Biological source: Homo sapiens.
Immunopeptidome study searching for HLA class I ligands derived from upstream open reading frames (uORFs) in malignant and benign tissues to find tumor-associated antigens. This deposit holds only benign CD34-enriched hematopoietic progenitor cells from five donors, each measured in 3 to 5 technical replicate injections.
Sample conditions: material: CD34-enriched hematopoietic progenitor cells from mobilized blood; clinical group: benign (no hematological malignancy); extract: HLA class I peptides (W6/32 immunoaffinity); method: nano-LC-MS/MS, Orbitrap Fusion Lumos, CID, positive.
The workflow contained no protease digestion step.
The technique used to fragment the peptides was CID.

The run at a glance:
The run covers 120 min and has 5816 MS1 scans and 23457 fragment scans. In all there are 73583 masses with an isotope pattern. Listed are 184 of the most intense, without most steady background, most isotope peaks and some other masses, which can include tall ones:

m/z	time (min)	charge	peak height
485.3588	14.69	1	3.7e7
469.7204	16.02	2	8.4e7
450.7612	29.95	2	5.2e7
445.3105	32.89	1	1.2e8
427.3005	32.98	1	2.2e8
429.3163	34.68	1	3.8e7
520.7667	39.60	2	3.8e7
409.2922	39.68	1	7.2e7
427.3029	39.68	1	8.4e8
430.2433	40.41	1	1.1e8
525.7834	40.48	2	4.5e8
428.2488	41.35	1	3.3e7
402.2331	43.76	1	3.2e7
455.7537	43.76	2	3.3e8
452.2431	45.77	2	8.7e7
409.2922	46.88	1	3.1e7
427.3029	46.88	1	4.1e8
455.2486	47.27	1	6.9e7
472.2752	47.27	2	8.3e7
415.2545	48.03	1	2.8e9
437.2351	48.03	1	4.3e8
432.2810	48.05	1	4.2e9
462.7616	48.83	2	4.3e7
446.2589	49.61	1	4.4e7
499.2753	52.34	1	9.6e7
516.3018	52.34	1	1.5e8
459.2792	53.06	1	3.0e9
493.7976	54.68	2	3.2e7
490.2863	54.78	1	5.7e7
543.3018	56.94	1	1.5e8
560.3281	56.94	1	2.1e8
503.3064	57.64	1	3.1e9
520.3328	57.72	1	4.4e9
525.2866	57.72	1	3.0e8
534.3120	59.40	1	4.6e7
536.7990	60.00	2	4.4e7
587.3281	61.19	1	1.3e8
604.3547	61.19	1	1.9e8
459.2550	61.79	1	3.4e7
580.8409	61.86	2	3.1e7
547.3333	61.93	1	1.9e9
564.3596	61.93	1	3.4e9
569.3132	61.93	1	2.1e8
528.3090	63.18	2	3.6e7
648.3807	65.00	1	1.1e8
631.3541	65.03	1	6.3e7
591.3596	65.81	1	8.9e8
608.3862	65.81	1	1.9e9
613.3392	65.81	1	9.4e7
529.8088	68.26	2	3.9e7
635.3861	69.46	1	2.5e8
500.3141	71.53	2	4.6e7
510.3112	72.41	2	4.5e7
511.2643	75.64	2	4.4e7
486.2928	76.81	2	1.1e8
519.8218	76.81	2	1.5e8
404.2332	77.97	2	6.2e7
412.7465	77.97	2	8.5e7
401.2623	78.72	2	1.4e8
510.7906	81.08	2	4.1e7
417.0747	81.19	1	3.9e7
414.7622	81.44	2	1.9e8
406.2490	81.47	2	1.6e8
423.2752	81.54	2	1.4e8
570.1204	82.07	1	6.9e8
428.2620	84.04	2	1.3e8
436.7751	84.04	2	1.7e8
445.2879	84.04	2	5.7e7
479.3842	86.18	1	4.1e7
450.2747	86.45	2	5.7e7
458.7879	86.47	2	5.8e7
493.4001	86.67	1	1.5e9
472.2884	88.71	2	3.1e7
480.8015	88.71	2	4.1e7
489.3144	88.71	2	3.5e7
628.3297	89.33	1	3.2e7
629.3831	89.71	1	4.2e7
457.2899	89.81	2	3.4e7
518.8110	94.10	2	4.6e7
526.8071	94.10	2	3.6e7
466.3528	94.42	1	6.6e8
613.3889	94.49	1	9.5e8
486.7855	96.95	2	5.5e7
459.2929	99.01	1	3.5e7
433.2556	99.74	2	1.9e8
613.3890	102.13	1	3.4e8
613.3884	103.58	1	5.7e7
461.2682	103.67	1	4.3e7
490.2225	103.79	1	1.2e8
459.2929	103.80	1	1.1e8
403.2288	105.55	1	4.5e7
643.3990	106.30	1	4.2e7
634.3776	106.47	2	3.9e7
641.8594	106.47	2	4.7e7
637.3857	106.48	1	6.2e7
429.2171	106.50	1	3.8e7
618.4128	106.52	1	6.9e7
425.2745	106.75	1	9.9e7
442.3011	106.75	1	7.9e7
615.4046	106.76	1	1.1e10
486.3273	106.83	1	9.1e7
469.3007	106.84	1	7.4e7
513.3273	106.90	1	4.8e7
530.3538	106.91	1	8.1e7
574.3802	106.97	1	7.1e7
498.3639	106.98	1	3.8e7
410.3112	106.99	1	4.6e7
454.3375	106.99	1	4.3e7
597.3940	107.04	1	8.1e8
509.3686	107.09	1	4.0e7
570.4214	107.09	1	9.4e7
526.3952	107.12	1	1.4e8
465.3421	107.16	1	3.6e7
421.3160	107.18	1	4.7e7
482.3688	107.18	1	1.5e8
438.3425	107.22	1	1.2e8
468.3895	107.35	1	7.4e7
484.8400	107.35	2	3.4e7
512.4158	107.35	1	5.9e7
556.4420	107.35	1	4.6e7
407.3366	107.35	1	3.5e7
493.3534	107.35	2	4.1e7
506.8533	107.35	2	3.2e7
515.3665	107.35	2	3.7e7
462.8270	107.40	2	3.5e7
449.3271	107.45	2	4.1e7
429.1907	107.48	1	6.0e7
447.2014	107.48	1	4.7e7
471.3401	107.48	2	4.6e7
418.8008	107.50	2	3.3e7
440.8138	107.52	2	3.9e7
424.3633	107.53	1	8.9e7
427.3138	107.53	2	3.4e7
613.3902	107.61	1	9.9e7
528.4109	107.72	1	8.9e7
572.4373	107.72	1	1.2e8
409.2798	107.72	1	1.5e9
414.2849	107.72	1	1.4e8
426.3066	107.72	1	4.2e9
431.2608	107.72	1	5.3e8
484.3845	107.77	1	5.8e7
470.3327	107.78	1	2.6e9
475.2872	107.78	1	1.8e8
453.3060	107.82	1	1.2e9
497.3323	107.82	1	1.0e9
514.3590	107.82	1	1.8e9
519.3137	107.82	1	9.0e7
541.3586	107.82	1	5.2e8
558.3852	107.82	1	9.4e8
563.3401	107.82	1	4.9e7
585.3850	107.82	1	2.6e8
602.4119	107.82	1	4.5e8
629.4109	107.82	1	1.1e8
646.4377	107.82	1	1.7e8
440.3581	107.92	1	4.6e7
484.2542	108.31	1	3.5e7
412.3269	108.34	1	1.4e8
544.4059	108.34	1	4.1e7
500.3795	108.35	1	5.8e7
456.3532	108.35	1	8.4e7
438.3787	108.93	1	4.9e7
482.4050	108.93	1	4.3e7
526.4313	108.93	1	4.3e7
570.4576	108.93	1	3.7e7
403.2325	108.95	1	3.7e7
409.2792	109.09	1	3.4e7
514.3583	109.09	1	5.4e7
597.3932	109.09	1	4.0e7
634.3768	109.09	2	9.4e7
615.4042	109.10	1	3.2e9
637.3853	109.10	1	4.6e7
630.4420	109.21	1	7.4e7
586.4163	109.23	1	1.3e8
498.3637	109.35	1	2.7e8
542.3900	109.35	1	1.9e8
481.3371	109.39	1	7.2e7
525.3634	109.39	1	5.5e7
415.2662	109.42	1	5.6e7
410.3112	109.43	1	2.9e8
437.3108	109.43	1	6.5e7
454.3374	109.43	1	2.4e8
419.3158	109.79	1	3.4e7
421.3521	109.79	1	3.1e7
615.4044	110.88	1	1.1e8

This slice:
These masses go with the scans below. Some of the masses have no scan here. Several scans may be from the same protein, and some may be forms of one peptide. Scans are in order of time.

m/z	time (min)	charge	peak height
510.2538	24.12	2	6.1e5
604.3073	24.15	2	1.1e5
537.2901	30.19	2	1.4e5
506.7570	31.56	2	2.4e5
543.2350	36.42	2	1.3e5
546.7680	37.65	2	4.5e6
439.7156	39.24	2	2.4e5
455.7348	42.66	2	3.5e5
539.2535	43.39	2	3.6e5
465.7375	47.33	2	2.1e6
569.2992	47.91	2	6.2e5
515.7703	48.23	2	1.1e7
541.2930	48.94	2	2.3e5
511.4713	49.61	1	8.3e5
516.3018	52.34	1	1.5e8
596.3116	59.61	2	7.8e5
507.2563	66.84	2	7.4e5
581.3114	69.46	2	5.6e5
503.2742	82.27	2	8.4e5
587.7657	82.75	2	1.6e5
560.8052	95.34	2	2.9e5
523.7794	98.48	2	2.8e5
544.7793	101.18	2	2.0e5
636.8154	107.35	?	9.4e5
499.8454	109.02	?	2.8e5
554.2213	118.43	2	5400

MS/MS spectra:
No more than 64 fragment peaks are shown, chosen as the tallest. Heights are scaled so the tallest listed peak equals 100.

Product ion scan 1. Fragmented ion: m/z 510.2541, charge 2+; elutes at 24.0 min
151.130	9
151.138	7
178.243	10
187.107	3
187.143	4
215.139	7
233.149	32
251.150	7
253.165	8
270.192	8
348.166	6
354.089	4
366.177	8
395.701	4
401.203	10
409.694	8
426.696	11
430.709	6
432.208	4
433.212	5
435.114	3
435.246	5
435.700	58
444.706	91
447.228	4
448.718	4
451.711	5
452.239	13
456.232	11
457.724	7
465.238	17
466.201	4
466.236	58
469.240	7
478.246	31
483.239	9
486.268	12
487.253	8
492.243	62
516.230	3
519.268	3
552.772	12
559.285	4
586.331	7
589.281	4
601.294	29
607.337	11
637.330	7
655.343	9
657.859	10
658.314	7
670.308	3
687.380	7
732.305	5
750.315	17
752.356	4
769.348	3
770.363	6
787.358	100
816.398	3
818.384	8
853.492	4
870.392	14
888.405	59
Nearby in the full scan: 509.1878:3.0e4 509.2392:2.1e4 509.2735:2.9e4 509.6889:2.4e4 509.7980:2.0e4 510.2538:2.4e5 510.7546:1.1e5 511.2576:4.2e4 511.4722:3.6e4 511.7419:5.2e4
Labelled peaks:
m/z 787.358: b7+
m/z 444.706: b8++
m/z 888.405: b8+
m/z 435.700: b8-H2O++
m/z 233.149: y2+
m/z 601.294: b5+
m/z 750.315: y7+
m/z 870.392: b8-H2O+
m/z 486.268: b4+
m/z 401.203: y4-H2O+
m/z 253.165: b2-NH3+
m/z 270.192: b2+
m/z 469.240: b4-NH3+
m/z 658.314: b6+
m/z 215.139: y2-H2O+
m/z 732.305: y7-H2O+
m/z 769.348: b7-H2O+
m/z 516.230: y5-H2O+
Sequences that fit:
1. IRSEDGETL 0.99

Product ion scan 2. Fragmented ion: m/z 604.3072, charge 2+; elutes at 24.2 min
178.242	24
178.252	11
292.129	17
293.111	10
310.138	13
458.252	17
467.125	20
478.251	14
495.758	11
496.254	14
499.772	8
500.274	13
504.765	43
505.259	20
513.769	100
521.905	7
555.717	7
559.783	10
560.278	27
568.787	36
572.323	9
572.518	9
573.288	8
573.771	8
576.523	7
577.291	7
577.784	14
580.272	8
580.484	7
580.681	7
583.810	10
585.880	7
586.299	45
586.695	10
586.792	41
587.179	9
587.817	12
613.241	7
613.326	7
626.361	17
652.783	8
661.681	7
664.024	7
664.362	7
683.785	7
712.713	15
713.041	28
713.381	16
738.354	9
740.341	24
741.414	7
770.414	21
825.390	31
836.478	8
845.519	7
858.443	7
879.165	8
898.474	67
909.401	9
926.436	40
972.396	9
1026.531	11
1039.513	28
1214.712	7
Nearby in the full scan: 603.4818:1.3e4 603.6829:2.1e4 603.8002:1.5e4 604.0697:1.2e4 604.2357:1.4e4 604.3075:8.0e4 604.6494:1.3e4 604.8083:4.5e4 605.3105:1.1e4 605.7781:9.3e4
Labelled peaks:
m/z 513.769: b10++
m/z 898.474: b9+
m/z 504.765: b10-H2O++
m/z 926.436: y8+
m/z 568.787: y10++
m/z 825.390: y7+
m/z 1039.513: y9+
m/z 560.278: y10-NH3++
m/z 770.414: b8+
m/z 505.259: b10-NH3++
m/z 292.129: y2-H2O+
m/z 626.361: b6+
m/z 310.138: y2+
m/z 1026.531: b10+
m/z 559.783: y10-H2O++
m/z 293.111: y2-NH3+
m/z 909.401: y8-NH3+
m/z 738.354: y6+
Sequences that fit:
1. APLTSRGSQQY 0.99

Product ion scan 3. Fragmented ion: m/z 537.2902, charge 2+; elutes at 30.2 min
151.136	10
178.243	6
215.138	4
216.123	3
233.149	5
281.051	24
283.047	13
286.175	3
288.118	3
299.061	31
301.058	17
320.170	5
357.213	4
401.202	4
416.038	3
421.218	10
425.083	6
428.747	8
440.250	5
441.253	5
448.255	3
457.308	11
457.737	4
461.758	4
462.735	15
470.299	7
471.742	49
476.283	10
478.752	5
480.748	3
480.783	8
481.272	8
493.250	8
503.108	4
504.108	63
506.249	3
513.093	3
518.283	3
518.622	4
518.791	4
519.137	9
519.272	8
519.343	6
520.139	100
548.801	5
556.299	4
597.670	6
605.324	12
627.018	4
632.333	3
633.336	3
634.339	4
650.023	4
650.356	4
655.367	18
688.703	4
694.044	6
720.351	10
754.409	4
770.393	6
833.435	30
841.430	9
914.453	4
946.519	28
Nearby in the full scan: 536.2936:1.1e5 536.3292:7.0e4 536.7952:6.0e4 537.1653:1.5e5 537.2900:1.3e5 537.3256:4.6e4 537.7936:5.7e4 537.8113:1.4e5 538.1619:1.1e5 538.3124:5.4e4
Labelled peaks:
m/z 471.742: b8++
m/z 655.367: b5+
m/z 462.735: b8-H2O++
m/z 421.218: b7++
m/z 841.430: b7+
m/z 770.393: b6+
m/z 233.149: y2+
m/z 320.170: b2+
m/z 401.202: y4-H2O+
m/z 556.299: b4+
m/z 215.138: y2-H2O+
m/z 754.409: y7+
m/z 286.175: y3-H2O+
m/z 518.283: y5+
m/z 288.118: int DAT
Sequences that fit:
1. YRHVVDATL 0.99
Further peaks fit a co-eluting peptide: KLIDRTESL, 2+, precursor 537.81. Ions: b4+ 470.299, y5+ 605.324, y6+ 720.351, y7+ 833.435, y8+ 946.519

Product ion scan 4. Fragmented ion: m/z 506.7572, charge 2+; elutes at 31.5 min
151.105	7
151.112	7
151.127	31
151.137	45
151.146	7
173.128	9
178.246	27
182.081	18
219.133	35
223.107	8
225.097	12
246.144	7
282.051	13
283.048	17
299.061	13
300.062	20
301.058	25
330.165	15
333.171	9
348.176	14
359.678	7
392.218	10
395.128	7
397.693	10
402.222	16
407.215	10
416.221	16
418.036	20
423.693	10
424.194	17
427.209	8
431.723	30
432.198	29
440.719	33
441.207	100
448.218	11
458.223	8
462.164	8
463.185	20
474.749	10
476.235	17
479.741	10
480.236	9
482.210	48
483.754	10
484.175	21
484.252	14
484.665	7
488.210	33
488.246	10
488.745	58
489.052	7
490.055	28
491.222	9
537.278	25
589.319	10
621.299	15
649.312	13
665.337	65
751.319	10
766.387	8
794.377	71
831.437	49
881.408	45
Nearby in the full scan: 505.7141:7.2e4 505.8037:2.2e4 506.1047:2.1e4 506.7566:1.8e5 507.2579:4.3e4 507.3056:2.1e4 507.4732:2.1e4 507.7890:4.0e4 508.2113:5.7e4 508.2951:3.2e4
Labelled peaks:
m/z 441.207: b9++
m/z 794.377: b8+
m/z 665.337: b7+
m/z 881.408: b9+
m/z 219.133: y2+
m/z 432.198: b9-H2O++
m/z 537.278: b6+
m/z 424.194: b5+
m/z 476.235: y4+
m/z 330.165: y3-H2O+
m/z 348.176: y3+
m/z 225.097: b2+
m/z 589.319: y5+
m/z 397.693: b8++
m/z 333.171: b7++
m/z 458.223: y4-H2O+
m/z 766.387: a8+
Sequences that fit:
1. SHAGALQESL 0.99

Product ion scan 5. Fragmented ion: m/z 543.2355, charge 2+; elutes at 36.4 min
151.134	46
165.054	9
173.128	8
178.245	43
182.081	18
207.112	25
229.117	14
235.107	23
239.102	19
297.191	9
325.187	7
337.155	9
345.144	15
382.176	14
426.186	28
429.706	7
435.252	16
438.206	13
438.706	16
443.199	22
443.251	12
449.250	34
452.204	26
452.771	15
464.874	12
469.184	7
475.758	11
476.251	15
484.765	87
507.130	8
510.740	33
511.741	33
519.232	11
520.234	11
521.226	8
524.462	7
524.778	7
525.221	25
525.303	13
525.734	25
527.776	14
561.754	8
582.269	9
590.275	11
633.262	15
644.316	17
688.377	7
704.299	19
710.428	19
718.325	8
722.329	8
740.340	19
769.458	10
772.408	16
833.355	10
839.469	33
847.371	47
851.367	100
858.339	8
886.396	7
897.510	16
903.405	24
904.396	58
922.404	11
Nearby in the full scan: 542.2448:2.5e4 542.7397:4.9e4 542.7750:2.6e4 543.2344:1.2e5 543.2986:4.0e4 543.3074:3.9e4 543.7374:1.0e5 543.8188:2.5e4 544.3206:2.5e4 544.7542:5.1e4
Labelled peaks:
m/z 851.367: y7+
m/z 904.396: b8+
m/z 847.371: b7+
m/z 426.186: y7++
m/z 207.112: a2+
m/z 235.107: b2+
m/z 239.102: y2+
m/z 704.299: y6+
m/z 182.081: y1+
m/z 633.262: y5+
m/z 382.176: b3+
m/z 922.404: y8+
m/z 590.275: b5+
m/z 833.355: y7-H2O+
m/z 718.325: b6+
Sequences that fit:
1. YAFAHQEGY 0.99
Further peaks fit a co-eluting peptide: M(+15.99)PSHLGTYY, 2+, precursor 542.74. Ions: y2+ 345.144, b4+ 469.184, b5+ 582.269, b7+ 740.340, b8+ 903.405

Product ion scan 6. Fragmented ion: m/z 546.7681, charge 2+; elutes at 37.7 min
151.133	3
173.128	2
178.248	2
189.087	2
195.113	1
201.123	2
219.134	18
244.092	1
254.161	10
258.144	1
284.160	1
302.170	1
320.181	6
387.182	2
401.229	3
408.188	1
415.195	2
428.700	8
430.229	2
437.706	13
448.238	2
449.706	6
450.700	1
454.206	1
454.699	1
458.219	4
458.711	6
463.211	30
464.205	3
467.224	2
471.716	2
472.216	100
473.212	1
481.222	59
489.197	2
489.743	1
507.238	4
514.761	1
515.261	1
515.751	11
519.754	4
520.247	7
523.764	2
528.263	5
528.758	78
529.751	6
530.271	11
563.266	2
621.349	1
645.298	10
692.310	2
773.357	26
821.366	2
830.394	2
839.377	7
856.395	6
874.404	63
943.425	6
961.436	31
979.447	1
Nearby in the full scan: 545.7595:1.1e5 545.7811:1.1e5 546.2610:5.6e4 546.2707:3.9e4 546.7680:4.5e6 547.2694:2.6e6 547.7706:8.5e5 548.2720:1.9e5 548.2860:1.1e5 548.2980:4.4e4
Labelled peaks:
m/z 472.216: b8-H2O++
m/z 874.404: b7+
m/z 481.222: b8++
m/z 961.436: b8+
m/z 773.357: b6+
m/z 219.134: y2+
m/z 437.706: b7++
m/z 530.271: b4+
m/z 254.161: b2+
m/z 645.298: b5+
m/z 428.700: b7-H2O++
m/z 839.377: y7+
m/z 943.425: b8-H2O+
m/z 320.181: y3+
m/z 856.395: b7-H2O+
m/z 401.229: b3+
m/z 387.182: b6++
m/z 563.266: y5+
m/z 201.123: y2-H2O+
m/z 448.238: y4+
m/z 489.197: int PFED
m/z 189.087: int TS
m/z 821.366: y7-H2O+
m/z 430.229: y4-H2O+
m/z 692.310: y6+
m/z 244.092: int DQ
m/z 302.170: y3-H2O+
Sequences that fit:
1. RPFEDQTSL 0.99

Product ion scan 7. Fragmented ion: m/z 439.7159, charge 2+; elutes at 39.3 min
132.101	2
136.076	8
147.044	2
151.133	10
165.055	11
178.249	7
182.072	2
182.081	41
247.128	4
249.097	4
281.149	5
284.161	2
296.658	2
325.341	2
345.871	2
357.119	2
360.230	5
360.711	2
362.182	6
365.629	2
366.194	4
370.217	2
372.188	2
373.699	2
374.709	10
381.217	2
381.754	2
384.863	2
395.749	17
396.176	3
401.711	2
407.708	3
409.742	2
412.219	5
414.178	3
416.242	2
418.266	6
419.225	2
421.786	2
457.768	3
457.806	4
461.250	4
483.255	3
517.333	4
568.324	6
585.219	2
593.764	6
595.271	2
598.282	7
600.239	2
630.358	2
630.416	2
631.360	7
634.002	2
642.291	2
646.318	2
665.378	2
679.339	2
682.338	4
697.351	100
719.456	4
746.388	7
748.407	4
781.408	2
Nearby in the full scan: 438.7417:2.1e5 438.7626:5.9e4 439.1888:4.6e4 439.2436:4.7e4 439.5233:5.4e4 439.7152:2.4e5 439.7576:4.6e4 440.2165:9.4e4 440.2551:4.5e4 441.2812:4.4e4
Labelled peaks:
m/z 697.351: b7+
m/z 182.081: y1+
m/z 136.076: Y immonium
m/z 598.282: b6+
m/z 412.219: b4+
m/z 281.149: y2+
m/z 483.255: b5+
m/z 396.176: y3+
m/z 595.271: y5+
m/z 284.161: b3+
m/z 679.339: b7-H2O+
Sequences that fit:
1. SPVQADVY 0.99

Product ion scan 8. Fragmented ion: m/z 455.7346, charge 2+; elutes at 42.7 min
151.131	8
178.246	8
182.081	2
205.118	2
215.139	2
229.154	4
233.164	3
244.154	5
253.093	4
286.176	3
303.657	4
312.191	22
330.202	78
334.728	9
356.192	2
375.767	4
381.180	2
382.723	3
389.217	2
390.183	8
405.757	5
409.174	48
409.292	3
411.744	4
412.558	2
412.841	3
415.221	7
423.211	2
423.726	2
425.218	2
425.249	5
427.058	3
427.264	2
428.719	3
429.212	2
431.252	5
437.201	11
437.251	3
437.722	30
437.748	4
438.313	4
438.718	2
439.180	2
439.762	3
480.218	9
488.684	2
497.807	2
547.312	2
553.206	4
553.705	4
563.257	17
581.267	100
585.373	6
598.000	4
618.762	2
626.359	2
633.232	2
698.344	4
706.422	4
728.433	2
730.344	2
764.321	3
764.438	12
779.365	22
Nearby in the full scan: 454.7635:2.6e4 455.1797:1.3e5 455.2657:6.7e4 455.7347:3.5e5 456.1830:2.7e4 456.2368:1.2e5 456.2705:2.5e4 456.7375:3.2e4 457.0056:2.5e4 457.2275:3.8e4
Labelled peaks:
m/z 581.267: b5+
m/z 330.202: y3+
m/z 312.191: y3-H2O+
m/z 779.365: b7+
m/z 563.257: b5-H2O+
m/z 480.218: b4+
m/z 390.183: b7++
m/z 431.252: y4+
m/z 253.093: b2+
m/z 215.139: y2-H2O+
m/z 389.217: y7-H2O++
m/z 381.180: b7-H2O++
Sequences that fit:
1. DHNLTPTL 0.99

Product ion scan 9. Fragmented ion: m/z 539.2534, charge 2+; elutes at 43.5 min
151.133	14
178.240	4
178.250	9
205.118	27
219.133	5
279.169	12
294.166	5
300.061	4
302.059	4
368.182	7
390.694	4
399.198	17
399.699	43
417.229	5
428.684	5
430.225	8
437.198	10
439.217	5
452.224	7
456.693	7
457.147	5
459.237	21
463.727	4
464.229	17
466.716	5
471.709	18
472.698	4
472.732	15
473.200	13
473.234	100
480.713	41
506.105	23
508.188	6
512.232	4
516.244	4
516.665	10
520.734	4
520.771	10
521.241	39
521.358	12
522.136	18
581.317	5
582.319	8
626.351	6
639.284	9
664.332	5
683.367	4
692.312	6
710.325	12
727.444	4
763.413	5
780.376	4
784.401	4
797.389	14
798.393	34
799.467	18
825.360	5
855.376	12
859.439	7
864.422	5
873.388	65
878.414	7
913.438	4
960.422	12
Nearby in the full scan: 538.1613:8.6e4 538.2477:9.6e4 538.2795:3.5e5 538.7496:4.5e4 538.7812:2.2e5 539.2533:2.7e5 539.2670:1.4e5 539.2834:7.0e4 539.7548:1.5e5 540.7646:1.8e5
Labelled peaks:
m/z 873.388: b7+
m/z 480.713: b8++
m/z 205.118: y2+
m/z 471.709: b8-H2O++
m/z 855.376: b7-H2O+
m/z 710.325: b6+
m/z 960.422: b8+
m/z 437.198: b7++
m/z 639.284: b5+
m/z 368.182: y3+
m/z 692.312: b6-H2O+
m/z 664.332: y6+
m/z 439.217: y4+
m/z 428.684: b7-NH3++
Sequences that fit:
1. EHFPQAYSV 0.99

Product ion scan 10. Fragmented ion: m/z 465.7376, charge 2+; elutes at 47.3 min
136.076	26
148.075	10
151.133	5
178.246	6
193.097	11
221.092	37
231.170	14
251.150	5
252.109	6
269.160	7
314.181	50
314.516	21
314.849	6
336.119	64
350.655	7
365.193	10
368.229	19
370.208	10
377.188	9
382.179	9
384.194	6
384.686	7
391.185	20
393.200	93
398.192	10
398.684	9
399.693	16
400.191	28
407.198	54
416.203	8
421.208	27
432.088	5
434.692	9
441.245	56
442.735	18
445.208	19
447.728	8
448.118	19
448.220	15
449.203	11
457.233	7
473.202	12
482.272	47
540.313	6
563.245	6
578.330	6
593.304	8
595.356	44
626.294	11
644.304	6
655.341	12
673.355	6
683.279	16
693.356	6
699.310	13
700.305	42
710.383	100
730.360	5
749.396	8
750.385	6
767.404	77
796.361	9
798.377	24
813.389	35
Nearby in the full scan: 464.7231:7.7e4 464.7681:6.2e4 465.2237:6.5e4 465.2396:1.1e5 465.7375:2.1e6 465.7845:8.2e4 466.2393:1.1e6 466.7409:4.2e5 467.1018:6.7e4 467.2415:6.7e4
Labelled peaks:
m/z 710.383: y6+
m/z 767.404: y7+
m/z 336.119: b3+
m/z 407.198: b7++
m/z 482.272: y4+
m/z 595.356: y5+
m/z 700.305: b6+
m/z 221.092: b2+
m/z 813.389: b7+
m/z 421.208: a4+
m/z 136.076: Y immonium
m/z 368.229: y3+
m/z 683.279: b6-NH3+
m/z 231.170: y2+
m/z 193.097: a2+
m/z 449.203: b4+
m/z 365.193: int LNH
m/z 398.192: b7-H2O++
m/z 398.684: b7-NH3++
m/z 796.361: b7-NH3+
m/z 749.396: y7-H2O+
m/z 350.655: b6++
m/z 693.356: y6-NH3+
m/z 750.385: y7-NH3+
m/z 252.109: int NH
m/z 578.330: y5-NH3+
m/z 563.245: b5+
m/z 251.150: int HL
Sequences that fit:
1. YGDLNHLV 0.99

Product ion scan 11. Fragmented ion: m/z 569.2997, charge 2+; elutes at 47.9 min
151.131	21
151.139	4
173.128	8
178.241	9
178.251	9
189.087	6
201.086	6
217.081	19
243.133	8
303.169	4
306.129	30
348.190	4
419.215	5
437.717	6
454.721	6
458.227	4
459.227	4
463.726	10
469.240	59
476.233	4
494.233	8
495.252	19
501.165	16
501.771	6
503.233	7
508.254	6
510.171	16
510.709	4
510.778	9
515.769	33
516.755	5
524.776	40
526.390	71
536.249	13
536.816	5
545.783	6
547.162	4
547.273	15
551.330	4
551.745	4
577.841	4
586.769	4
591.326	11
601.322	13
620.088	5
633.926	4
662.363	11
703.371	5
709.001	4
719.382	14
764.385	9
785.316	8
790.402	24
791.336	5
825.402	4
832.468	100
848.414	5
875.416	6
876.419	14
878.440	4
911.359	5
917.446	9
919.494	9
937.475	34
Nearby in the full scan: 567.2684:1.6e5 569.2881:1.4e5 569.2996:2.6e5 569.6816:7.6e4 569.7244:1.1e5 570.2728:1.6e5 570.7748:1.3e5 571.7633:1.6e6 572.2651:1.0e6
Labelled peaks:
m/z 832.468: b8+
m/z 469.240: y9++
m/z 524.776: b10++
m/z 937.475: y9+
m/z 515.769: b10-H2O++
m/z 306.129: y3+
m/z 790.402: y8+
m/z 217.081: int SE
m/z 547.273: y6+
m/z 719.382: b7+
m/z 591.326: b5+
m/z 662.363: b6+
m/z 919.494: b9+
m/z 173.128: a2+
m/z 201.086: y2-H2O+
m/z 189.087: int SE-CO
m/z 419.215: y4+
m/z 703.371: y7+
m/z 476.233: y5+
m/z 348.190: b3+
m/z 458.227: y5-H2O+
Sequences that fit:
1. SLFSRAGISEA 0.99

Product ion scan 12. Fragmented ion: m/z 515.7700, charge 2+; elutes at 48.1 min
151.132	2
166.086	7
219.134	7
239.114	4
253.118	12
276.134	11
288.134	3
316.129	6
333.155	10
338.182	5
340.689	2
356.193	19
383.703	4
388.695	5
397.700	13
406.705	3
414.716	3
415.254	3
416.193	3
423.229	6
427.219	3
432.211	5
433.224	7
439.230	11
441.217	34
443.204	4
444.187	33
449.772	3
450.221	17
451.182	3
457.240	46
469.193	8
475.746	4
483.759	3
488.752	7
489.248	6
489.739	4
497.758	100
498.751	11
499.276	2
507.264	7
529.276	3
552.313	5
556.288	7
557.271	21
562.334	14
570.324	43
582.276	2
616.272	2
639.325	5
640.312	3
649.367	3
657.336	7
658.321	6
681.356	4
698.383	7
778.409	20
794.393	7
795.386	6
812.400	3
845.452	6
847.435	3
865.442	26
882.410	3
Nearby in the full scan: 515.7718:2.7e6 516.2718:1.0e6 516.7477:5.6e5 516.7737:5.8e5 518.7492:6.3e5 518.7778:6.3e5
Labelled peaks:
m/z 457.240: y4+
m/z 570.324: y5+
m/z 441.217: b8-H2O++
m/z 444.187: b4-NH3+
m/z 557.271: b5-NH3+
m/z 356.193: y3+
m/z 450.221: b8++
m/z 397.700: b7-H2O++
m/z 439.230: y4-H2O+
m/z 276.134: int FQ
m/z 333.155: b3+
m/z 794.393: b7-H2O+
m/z 657.336: b6-H2O+
m/z 556.288: b5-H2O+
m/z 219.134: y2+
m/z 698.383: y6+
m/z 658.321: b6-NH3+
m/z 845.452: y7+
m/z 423.229: y7++
m/z 316.129: b3-NH3+
m/z 552.313: y5-H2O+
m/z 338.182: y3-H2O+
m/z 443.204: b4-H2O+
m/z 681.356: y6-NH3+
m/z 239.114: int TH
m/z 812.400: b7+
m/z 882.410: b8-NH3+
m/z 406.705: b7++
m/z 414.716: y7-NH3++
m/z 340.689: y6-H2O++
Sequences that fit:
1. QGFQLTHSL 0.99
Further peaks fit a co-eluting peptide: HPTIISESF, 2+, precursor 515.76. Ions: y1+ 166.086, y2+ 253.118, y4+ 469.193, b5+ 562.334, y5+ 582.276, b6+ 649.367, b7+ 778.409, b8+ 865.442

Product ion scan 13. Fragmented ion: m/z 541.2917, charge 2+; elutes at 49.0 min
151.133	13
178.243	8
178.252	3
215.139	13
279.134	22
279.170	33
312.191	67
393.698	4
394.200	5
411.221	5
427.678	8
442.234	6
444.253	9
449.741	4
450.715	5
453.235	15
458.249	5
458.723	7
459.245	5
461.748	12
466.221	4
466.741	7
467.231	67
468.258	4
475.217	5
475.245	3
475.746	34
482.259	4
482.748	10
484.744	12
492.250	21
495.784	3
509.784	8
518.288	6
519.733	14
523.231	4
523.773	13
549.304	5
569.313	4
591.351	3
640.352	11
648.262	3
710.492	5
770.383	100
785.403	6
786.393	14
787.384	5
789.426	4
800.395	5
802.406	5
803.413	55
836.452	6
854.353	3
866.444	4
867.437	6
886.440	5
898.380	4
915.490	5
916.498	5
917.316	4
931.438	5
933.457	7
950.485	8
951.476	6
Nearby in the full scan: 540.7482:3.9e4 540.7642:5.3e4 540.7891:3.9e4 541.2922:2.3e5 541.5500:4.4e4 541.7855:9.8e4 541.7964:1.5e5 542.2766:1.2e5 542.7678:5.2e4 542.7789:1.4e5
Labelled peaks:
m/z 467.231: b8-NH3++
m/z 803.413: b7+
m/z 475.746: b8++
m/z 279.170: y2+
m/z 786.393: b7-NH3+
m/z 640.352: b6+
m/z 950.485: b8+
m/z 933.457: b8-NH3+
m/z 466.741: b8-H2O++
m/z 785.403: b7-H2O+
m/z 442.234: y3+
m/z 569.313: b5+
m/z 393.698: b7-NH3++
Sequences that fit:
1. QRVANAYFL 0.99

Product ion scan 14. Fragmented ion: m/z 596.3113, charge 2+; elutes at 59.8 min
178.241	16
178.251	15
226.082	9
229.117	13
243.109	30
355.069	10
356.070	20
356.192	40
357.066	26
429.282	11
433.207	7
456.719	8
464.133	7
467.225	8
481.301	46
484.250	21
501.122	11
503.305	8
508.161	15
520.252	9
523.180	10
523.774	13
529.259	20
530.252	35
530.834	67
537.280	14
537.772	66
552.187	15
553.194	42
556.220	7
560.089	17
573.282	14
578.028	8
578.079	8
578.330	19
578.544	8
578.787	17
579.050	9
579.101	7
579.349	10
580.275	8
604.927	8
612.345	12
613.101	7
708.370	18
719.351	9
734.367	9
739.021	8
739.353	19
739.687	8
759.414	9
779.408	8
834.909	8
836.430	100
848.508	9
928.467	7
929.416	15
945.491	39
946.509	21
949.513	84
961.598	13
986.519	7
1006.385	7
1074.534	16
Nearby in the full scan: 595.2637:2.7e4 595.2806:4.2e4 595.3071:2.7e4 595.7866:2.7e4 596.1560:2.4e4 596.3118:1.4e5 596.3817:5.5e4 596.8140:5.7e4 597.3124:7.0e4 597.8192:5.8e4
Labelled peaks:
m/z 836.430: y7+
m/z 949.513: y8+
m/z 537.772: b9++
m/z 356.192: b3+
m/z 945.491: b8+
m/z 243.109: b2+
m/z 484.250: b5+
m/z 529.259: b9-NH3++
m/z 708.370: y5+
m/z 1074.534: b9+
m/z 229.117: y2-H2O+
m/z 612.345: b6+
m/z 759.414: b7+
m/z 226.082: b2-NH3+
m/z 779.408: y6+
m/z 580.275: y4+
m/z 467.225: b5-NH3+
m/z 928.467: b8-NH3+
m/z 433.207: y3+
Sequences that fit:
1. NQIGAKFWEV 0.99

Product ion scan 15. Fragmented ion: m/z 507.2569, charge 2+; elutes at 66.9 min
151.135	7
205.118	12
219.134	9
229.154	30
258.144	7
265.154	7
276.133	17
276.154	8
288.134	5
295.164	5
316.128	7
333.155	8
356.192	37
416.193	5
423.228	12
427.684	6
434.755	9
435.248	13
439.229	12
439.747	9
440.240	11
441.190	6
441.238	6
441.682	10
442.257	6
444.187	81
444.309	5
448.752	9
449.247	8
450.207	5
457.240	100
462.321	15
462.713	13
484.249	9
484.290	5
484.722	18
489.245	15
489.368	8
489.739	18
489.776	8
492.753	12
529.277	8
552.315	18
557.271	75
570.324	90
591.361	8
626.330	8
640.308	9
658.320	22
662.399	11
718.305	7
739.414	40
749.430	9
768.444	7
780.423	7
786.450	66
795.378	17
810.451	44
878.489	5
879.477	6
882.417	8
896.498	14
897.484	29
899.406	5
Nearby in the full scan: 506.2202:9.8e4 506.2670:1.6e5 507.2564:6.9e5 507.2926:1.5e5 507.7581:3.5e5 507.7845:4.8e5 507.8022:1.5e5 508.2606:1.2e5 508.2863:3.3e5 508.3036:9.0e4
Compared with scan 12, this peptide measures about 17.03 Da lighter. Shared peaks include that scan's y2+, y3+, y4+, y5+ and y7++. Moved by the same mass: scan 12's b3+ to 316.128, b7+ to 795.378.
Labelled peaks:
m/z 457.240: y4+
m/z 570.324: y5+
m/z 444.187: b4+
m/z 557.271: b5+
m/z 356.192: y3+
m/z 658.320: b6+
m/z 552.315: y5-H2O+
m/z 795.378: b7+
m/z 276.133: int FQ
m/z 423.228: y7++
m/z 439.229: y4-H2O+
m/z 219.134: y2+
m/z 640.308: b6-H2O+
m/z 333.155: int GFQ
m/z 882.417: b8+
m/z 529.277: a5+
m/z 316.128: b3+
m/z 416.193: a4+
m/z 288.134: a3+
Sequences that fit:
1. (-17.03)-QGFQLTHSL 0.99
Further peaks fit a co-eluting peptide: FLDHIIASV, 2+, precursor 507.78. Ions: y2+ 205.118, y3+ 276.154, b5+ 626.330, b6+ 739.414, b7+ 810.451, b8+ 897.484

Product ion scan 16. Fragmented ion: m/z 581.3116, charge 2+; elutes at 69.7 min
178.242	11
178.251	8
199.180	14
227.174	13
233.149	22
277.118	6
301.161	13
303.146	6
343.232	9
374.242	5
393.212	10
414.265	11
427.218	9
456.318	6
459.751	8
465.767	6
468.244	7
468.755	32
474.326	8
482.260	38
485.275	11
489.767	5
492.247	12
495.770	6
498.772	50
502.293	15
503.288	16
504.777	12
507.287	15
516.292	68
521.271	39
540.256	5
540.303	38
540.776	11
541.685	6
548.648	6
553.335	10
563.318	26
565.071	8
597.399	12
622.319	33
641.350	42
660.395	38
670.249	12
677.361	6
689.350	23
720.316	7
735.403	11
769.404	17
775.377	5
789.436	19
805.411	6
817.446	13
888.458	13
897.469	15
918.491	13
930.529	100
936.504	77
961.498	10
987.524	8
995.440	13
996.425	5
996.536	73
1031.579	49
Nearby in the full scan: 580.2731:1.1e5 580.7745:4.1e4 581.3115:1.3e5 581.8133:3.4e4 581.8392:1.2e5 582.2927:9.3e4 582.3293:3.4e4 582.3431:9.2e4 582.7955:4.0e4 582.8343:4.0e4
Labelled peaks:
m/z 996.536: b9+
m/z 641.350: b6+
m/z 521.271: y4+
m/z 540.303: b5+
m/z 622.319: y5+
m/z 769.404: b7+
m/z 897.469: b8+
m/z 735.403: y6+
m/z 393.212: y3+
m/z 961.498: y8+
m/z 427.218: b4+
Sequences that fit:
1. TVPELTQQVF 0.99
Further peaks fit a co-eluting peptide: LLFEGEKITI, 2+, precursor 581.84. Ions: b2+ 227.174, y2+ 233.149, b3+ 374.242, y4+ 474.326, b4+ 503.288, y6+ 660.395, b6+ 689.350, y7+ 789.436, b7+ 817.446, b8+ 930.529, y8+ 936.504, b9+ 1031.579

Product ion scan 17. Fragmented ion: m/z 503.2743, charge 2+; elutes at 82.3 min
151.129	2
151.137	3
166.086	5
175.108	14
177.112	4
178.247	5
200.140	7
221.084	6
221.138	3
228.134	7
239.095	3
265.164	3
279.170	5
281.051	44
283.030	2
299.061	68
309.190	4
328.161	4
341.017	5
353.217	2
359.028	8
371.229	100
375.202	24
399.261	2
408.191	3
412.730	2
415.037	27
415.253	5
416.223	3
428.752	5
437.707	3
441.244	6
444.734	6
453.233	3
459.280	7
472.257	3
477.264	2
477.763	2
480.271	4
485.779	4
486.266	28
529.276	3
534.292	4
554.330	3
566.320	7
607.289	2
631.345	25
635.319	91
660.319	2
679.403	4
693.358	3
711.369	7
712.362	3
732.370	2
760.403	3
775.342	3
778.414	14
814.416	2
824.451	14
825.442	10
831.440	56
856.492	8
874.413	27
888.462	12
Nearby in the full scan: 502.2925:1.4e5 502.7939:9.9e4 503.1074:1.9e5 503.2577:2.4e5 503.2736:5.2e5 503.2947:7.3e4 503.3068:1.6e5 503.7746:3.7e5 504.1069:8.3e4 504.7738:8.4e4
Labelled peaks:
m/z 371.229: y4+
m/z 635.319: b5+
m/z 831.440: b7+
m/z 631.345: y6+
m/z 375.202: b3+
m/z 175.108: y2+
m/z 778.414: y7+
m/z 888.462: b8+
m/z 200.140: a2+
m/z 228.134: b2+
m/z 534.292: y5+
m/z 472.257: b4+
m/z 408.191: int FPY
m/z 353.217: y4-H2O+
m/z 732.370: b6+
m/z 814.416: b7-NH3+
Sequences that fit:
1. NIFPYPVGV 0.99

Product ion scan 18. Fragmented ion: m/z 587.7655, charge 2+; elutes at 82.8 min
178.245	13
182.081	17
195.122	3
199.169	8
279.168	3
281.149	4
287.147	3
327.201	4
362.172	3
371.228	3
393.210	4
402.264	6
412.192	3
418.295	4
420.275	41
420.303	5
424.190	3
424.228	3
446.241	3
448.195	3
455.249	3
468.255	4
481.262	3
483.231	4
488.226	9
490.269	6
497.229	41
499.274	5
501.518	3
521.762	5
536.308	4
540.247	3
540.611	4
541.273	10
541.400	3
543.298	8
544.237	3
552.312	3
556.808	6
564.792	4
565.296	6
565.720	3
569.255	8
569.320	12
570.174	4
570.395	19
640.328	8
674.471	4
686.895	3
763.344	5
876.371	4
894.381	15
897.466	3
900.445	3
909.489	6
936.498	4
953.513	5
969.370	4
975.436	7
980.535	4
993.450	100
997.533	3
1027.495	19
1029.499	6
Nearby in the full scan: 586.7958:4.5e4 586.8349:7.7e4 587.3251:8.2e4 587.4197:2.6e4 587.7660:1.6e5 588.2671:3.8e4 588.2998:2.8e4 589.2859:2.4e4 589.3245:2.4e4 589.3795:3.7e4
Labelled peaks:
m/z 993.450: b8+
m/z 182.081: y1+
m/z 894.381: b7+
m/z 975.436: b8-H2O+
m/z 763.344: b6+
m/z 281.149: y2+
m/z 876.371: b7-H2O+
m/z 540.247: y4+
m/z 412.192: y3+
Sequences that fit:
1. EPFNFQMVY 0.99

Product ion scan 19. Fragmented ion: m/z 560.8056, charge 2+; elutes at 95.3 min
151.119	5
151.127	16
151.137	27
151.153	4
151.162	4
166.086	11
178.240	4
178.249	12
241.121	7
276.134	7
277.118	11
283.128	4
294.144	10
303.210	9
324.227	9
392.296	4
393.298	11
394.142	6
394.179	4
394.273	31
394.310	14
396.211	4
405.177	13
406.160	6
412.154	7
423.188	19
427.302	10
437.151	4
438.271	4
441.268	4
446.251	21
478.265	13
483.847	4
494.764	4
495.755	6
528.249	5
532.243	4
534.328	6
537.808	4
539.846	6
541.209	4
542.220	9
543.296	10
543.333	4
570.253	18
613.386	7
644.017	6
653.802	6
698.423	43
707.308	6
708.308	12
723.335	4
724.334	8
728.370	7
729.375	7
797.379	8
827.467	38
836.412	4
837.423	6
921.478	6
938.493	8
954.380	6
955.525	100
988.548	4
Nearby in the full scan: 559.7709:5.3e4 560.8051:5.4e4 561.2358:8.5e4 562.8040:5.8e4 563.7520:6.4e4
Labelled peaks:
m/z 955.525: b8+
m/z 698.423: b6+
m/z 827.467: b7+
m/z 423.188: y3+
m/z 570.253: y4+
m/z 405.177: y3-H2O+
m/z 277.118: y2-NH3+
m/z 166.086: y1+
m/z 294.144: y2+
m/z 324.227: b3+
m/z 797.379: y6+
m/z 938.493: b8-NH3+
m/z 276.134: y2-H2O+
m/z 406.160: y3-NH3+
m/z 534.328: b5-NH3+
m/z 438.271: b4+
Sequences that fit:
1. LPINLFEQF 0.99

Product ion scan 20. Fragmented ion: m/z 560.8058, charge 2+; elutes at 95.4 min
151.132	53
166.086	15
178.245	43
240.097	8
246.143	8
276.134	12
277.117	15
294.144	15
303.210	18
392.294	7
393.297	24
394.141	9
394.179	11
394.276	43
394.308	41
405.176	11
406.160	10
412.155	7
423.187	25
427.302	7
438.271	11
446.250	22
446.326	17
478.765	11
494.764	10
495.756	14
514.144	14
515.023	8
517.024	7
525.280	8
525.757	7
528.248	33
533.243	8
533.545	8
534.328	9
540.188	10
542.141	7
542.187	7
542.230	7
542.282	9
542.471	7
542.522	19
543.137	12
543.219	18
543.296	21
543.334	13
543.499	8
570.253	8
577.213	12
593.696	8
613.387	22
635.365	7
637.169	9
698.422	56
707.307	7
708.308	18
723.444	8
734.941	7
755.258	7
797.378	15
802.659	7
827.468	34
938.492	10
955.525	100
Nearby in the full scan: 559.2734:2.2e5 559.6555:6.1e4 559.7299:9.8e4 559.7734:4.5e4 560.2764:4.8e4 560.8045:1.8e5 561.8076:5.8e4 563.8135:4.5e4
Same precursor as scan 19 and at about the same time. Recurring here: that scan's b6+, b7+, b8+, y1+, y2+, y3+, y4+ and y6+.
Labelled peaks:
m/z 955.525: b8+
m/z 698.422: b6+
m/z 827.468: b7+
m/z 423.187: y3+
m/z 294.144: y2+
m/z 277.117: y2-NH3+
m/z 166.086: y1+
m/z 797.378: y6+
m/z 276.134: y2-H2O+
m/z 405.176: y3-H2O+
m/z 438.271: b4+
m/z 406.160: y3-NH3+
m/z 938.492: b8-NH3+
m/z 534.328: b5-NH3+
m/z 570.253: y4+
Sequences that fit:
1. LPINLFEQF 0.99

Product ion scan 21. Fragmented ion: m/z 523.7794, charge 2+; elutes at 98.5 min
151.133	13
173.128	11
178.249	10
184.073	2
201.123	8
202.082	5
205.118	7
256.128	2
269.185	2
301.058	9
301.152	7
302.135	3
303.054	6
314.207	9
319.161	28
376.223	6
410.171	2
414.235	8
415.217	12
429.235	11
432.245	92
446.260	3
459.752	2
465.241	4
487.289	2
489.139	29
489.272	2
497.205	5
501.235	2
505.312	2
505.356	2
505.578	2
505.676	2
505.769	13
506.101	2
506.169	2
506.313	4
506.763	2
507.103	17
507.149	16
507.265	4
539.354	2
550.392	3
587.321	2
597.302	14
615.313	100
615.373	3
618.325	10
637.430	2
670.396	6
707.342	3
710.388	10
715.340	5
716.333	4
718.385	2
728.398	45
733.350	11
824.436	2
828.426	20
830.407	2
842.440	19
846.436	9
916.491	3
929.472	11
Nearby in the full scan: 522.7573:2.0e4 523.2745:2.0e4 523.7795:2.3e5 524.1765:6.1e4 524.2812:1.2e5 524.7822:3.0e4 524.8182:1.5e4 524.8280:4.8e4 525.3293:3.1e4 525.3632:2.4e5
Labelled peaks:
m/z 615.313: b5+
m/z 432.245: y4+
m/z 728.398: b6+
m/z 319.161: y3+
m/z 828.426: y7-H2O+
m/z 842.440: b7+
m/z 597.302: b5-H2O+
m/z 415.217: y4-NH3+
m/z 429.235: b4+
m/z 733.350: y6+
m/z 173.128: a2+
m/z 929.472: b8+
m/z 618.325: y5+
m/z 710.388: b6-H2O+
m/z 314.207: b3+
m/z 846.436: y7+
m/z 414.235: y4-H2O+
m/z 201.123: b2+
m/z 301.152: y3-H2O+
m/z 205.118: y2+
m/z 715.340: y6-H2O+
m/z 202.082: int NS
m/z 302.135: y3-NH3+
m/z 587.321: a5+
m/z 824.436: b7-H2O+
m/z 184.073: int NS-H2O
Sequences that fit:
1. SIIDWLNSV 0.99
Further peaks fit a co-eluting peptide: ILAQIMPFL, 2+, precursor 523.31. Ions: y3+ 376.223, y4+ 507.265, b5+ 539.354, b6+ 670.396

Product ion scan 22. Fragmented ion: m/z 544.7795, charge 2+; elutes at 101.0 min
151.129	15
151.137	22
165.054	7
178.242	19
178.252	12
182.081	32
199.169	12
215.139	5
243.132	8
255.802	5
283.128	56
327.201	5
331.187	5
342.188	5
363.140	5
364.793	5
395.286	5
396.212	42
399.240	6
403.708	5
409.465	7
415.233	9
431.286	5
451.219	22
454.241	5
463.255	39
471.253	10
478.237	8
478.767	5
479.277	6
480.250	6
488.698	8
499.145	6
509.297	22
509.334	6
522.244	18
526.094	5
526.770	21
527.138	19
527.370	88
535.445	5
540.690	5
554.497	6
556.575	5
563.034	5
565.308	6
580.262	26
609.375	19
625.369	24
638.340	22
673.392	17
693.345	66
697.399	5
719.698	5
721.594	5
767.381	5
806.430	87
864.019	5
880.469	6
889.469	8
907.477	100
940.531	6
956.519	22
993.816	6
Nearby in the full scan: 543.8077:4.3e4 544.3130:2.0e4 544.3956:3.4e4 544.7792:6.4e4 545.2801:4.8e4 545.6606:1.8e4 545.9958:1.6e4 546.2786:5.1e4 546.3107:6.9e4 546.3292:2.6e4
Labelled peaks:
m/z 907.477: b8+
m/z 806.430: b7+
m/z 693.345: b6+
m/z 283.128: y2+
m/z 396.212: y3+
m/z 182.081: y1+
m/z 580.262: b5+
m/z 638.340: y5+
m/z 509.297: y4+
m/z 451.219: b4+
m/z 243.132: int LE
m/z 889.469: b8-H2O+
m/z 880.469: y7+
m/z 215.139: int IT
m/z 767.381: y6+
Sequences that fit:
1. (-17.03)-QPLEEIITY 0.99

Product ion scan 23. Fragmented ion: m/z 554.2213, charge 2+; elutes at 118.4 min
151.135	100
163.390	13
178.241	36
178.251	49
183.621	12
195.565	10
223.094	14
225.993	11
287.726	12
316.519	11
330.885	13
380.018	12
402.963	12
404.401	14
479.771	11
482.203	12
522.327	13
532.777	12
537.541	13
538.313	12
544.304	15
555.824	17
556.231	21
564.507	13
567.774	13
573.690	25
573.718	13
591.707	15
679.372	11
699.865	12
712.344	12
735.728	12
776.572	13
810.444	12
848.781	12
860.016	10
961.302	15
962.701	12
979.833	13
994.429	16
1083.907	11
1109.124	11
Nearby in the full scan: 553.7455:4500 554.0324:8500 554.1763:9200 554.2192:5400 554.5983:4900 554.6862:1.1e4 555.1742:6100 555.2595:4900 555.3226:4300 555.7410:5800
Labelled peaks: no assignments
Sequences that fit: none found

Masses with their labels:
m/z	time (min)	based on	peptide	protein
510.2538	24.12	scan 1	IRSEDGETL	RAB37
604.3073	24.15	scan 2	APLTSRGSQQY	TUBB (or a close relative)
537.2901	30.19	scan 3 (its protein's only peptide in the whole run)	YRHVVDATL	EXOSC7 (rests on one peptide)
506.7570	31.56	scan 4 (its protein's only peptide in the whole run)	SHAGALQESL	FAF1 (rests on one peptide)
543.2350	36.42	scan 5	YAFAHQEGY	ATP8B4
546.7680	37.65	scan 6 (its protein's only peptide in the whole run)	RPFEDQTSL	RPF2 (rests on one peptide)
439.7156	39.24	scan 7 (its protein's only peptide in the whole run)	SPVQADVY	LGALSL (rests on one peptide)
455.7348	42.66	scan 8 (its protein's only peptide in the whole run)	DHNLTPTL	ZMYM4 (rests on one peptide)
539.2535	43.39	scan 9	EHFPQAYSV	PTPN23
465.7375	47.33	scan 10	YGDLNHLV	TUBB (or a close relative)
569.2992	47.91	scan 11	SLFSRAGISEA	WAS
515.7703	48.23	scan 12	QGFQLTHSL	TUBB (or a close relative)
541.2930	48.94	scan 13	QRVANAYFL	ATP8B4
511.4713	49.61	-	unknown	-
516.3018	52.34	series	likely a PEG-type polymer or detergent, in a series with steps of C2H4O	-
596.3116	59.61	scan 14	NQIGAKFWEV	TUBB (or a close relative)
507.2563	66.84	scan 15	(-17.03)-QGFQLTHSL	TUBB (or a close relative)
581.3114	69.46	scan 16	TVPELTQQVF	TUBB
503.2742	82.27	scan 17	NIFPYPVGV	SCAF11
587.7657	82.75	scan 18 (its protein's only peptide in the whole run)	EPFNFQMVY	ORC4 (rests on one peptide)
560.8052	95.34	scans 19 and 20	LPINLFEQF	ATP8B4
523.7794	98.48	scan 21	SIIDWLNSV	RLIM
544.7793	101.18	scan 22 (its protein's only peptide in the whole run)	(-17.03)-QPLEEIITY	PTGES2 (rests on one peptide)
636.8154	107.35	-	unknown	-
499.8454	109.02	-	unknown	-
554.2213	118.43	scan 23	unknown	-

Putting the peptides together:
- Scans 2, 10, 12, 14, 15 and 16: 5 peptides of Tubulin beta chain (TUBB, P07437). These scans cover residues 14-23, 131-139, 222-229, 271-281 and 285-294 of its 444 residues. 4 of the peptides could also come from a close relative.
- Scans 5, 13, 19 and 20: 3 peptides of Probable phospholipid-transporting ATPase IM (ATP8B4, Q8TF62). These scans cover residues 44-61 and 1130-1138 of its 1192 residues.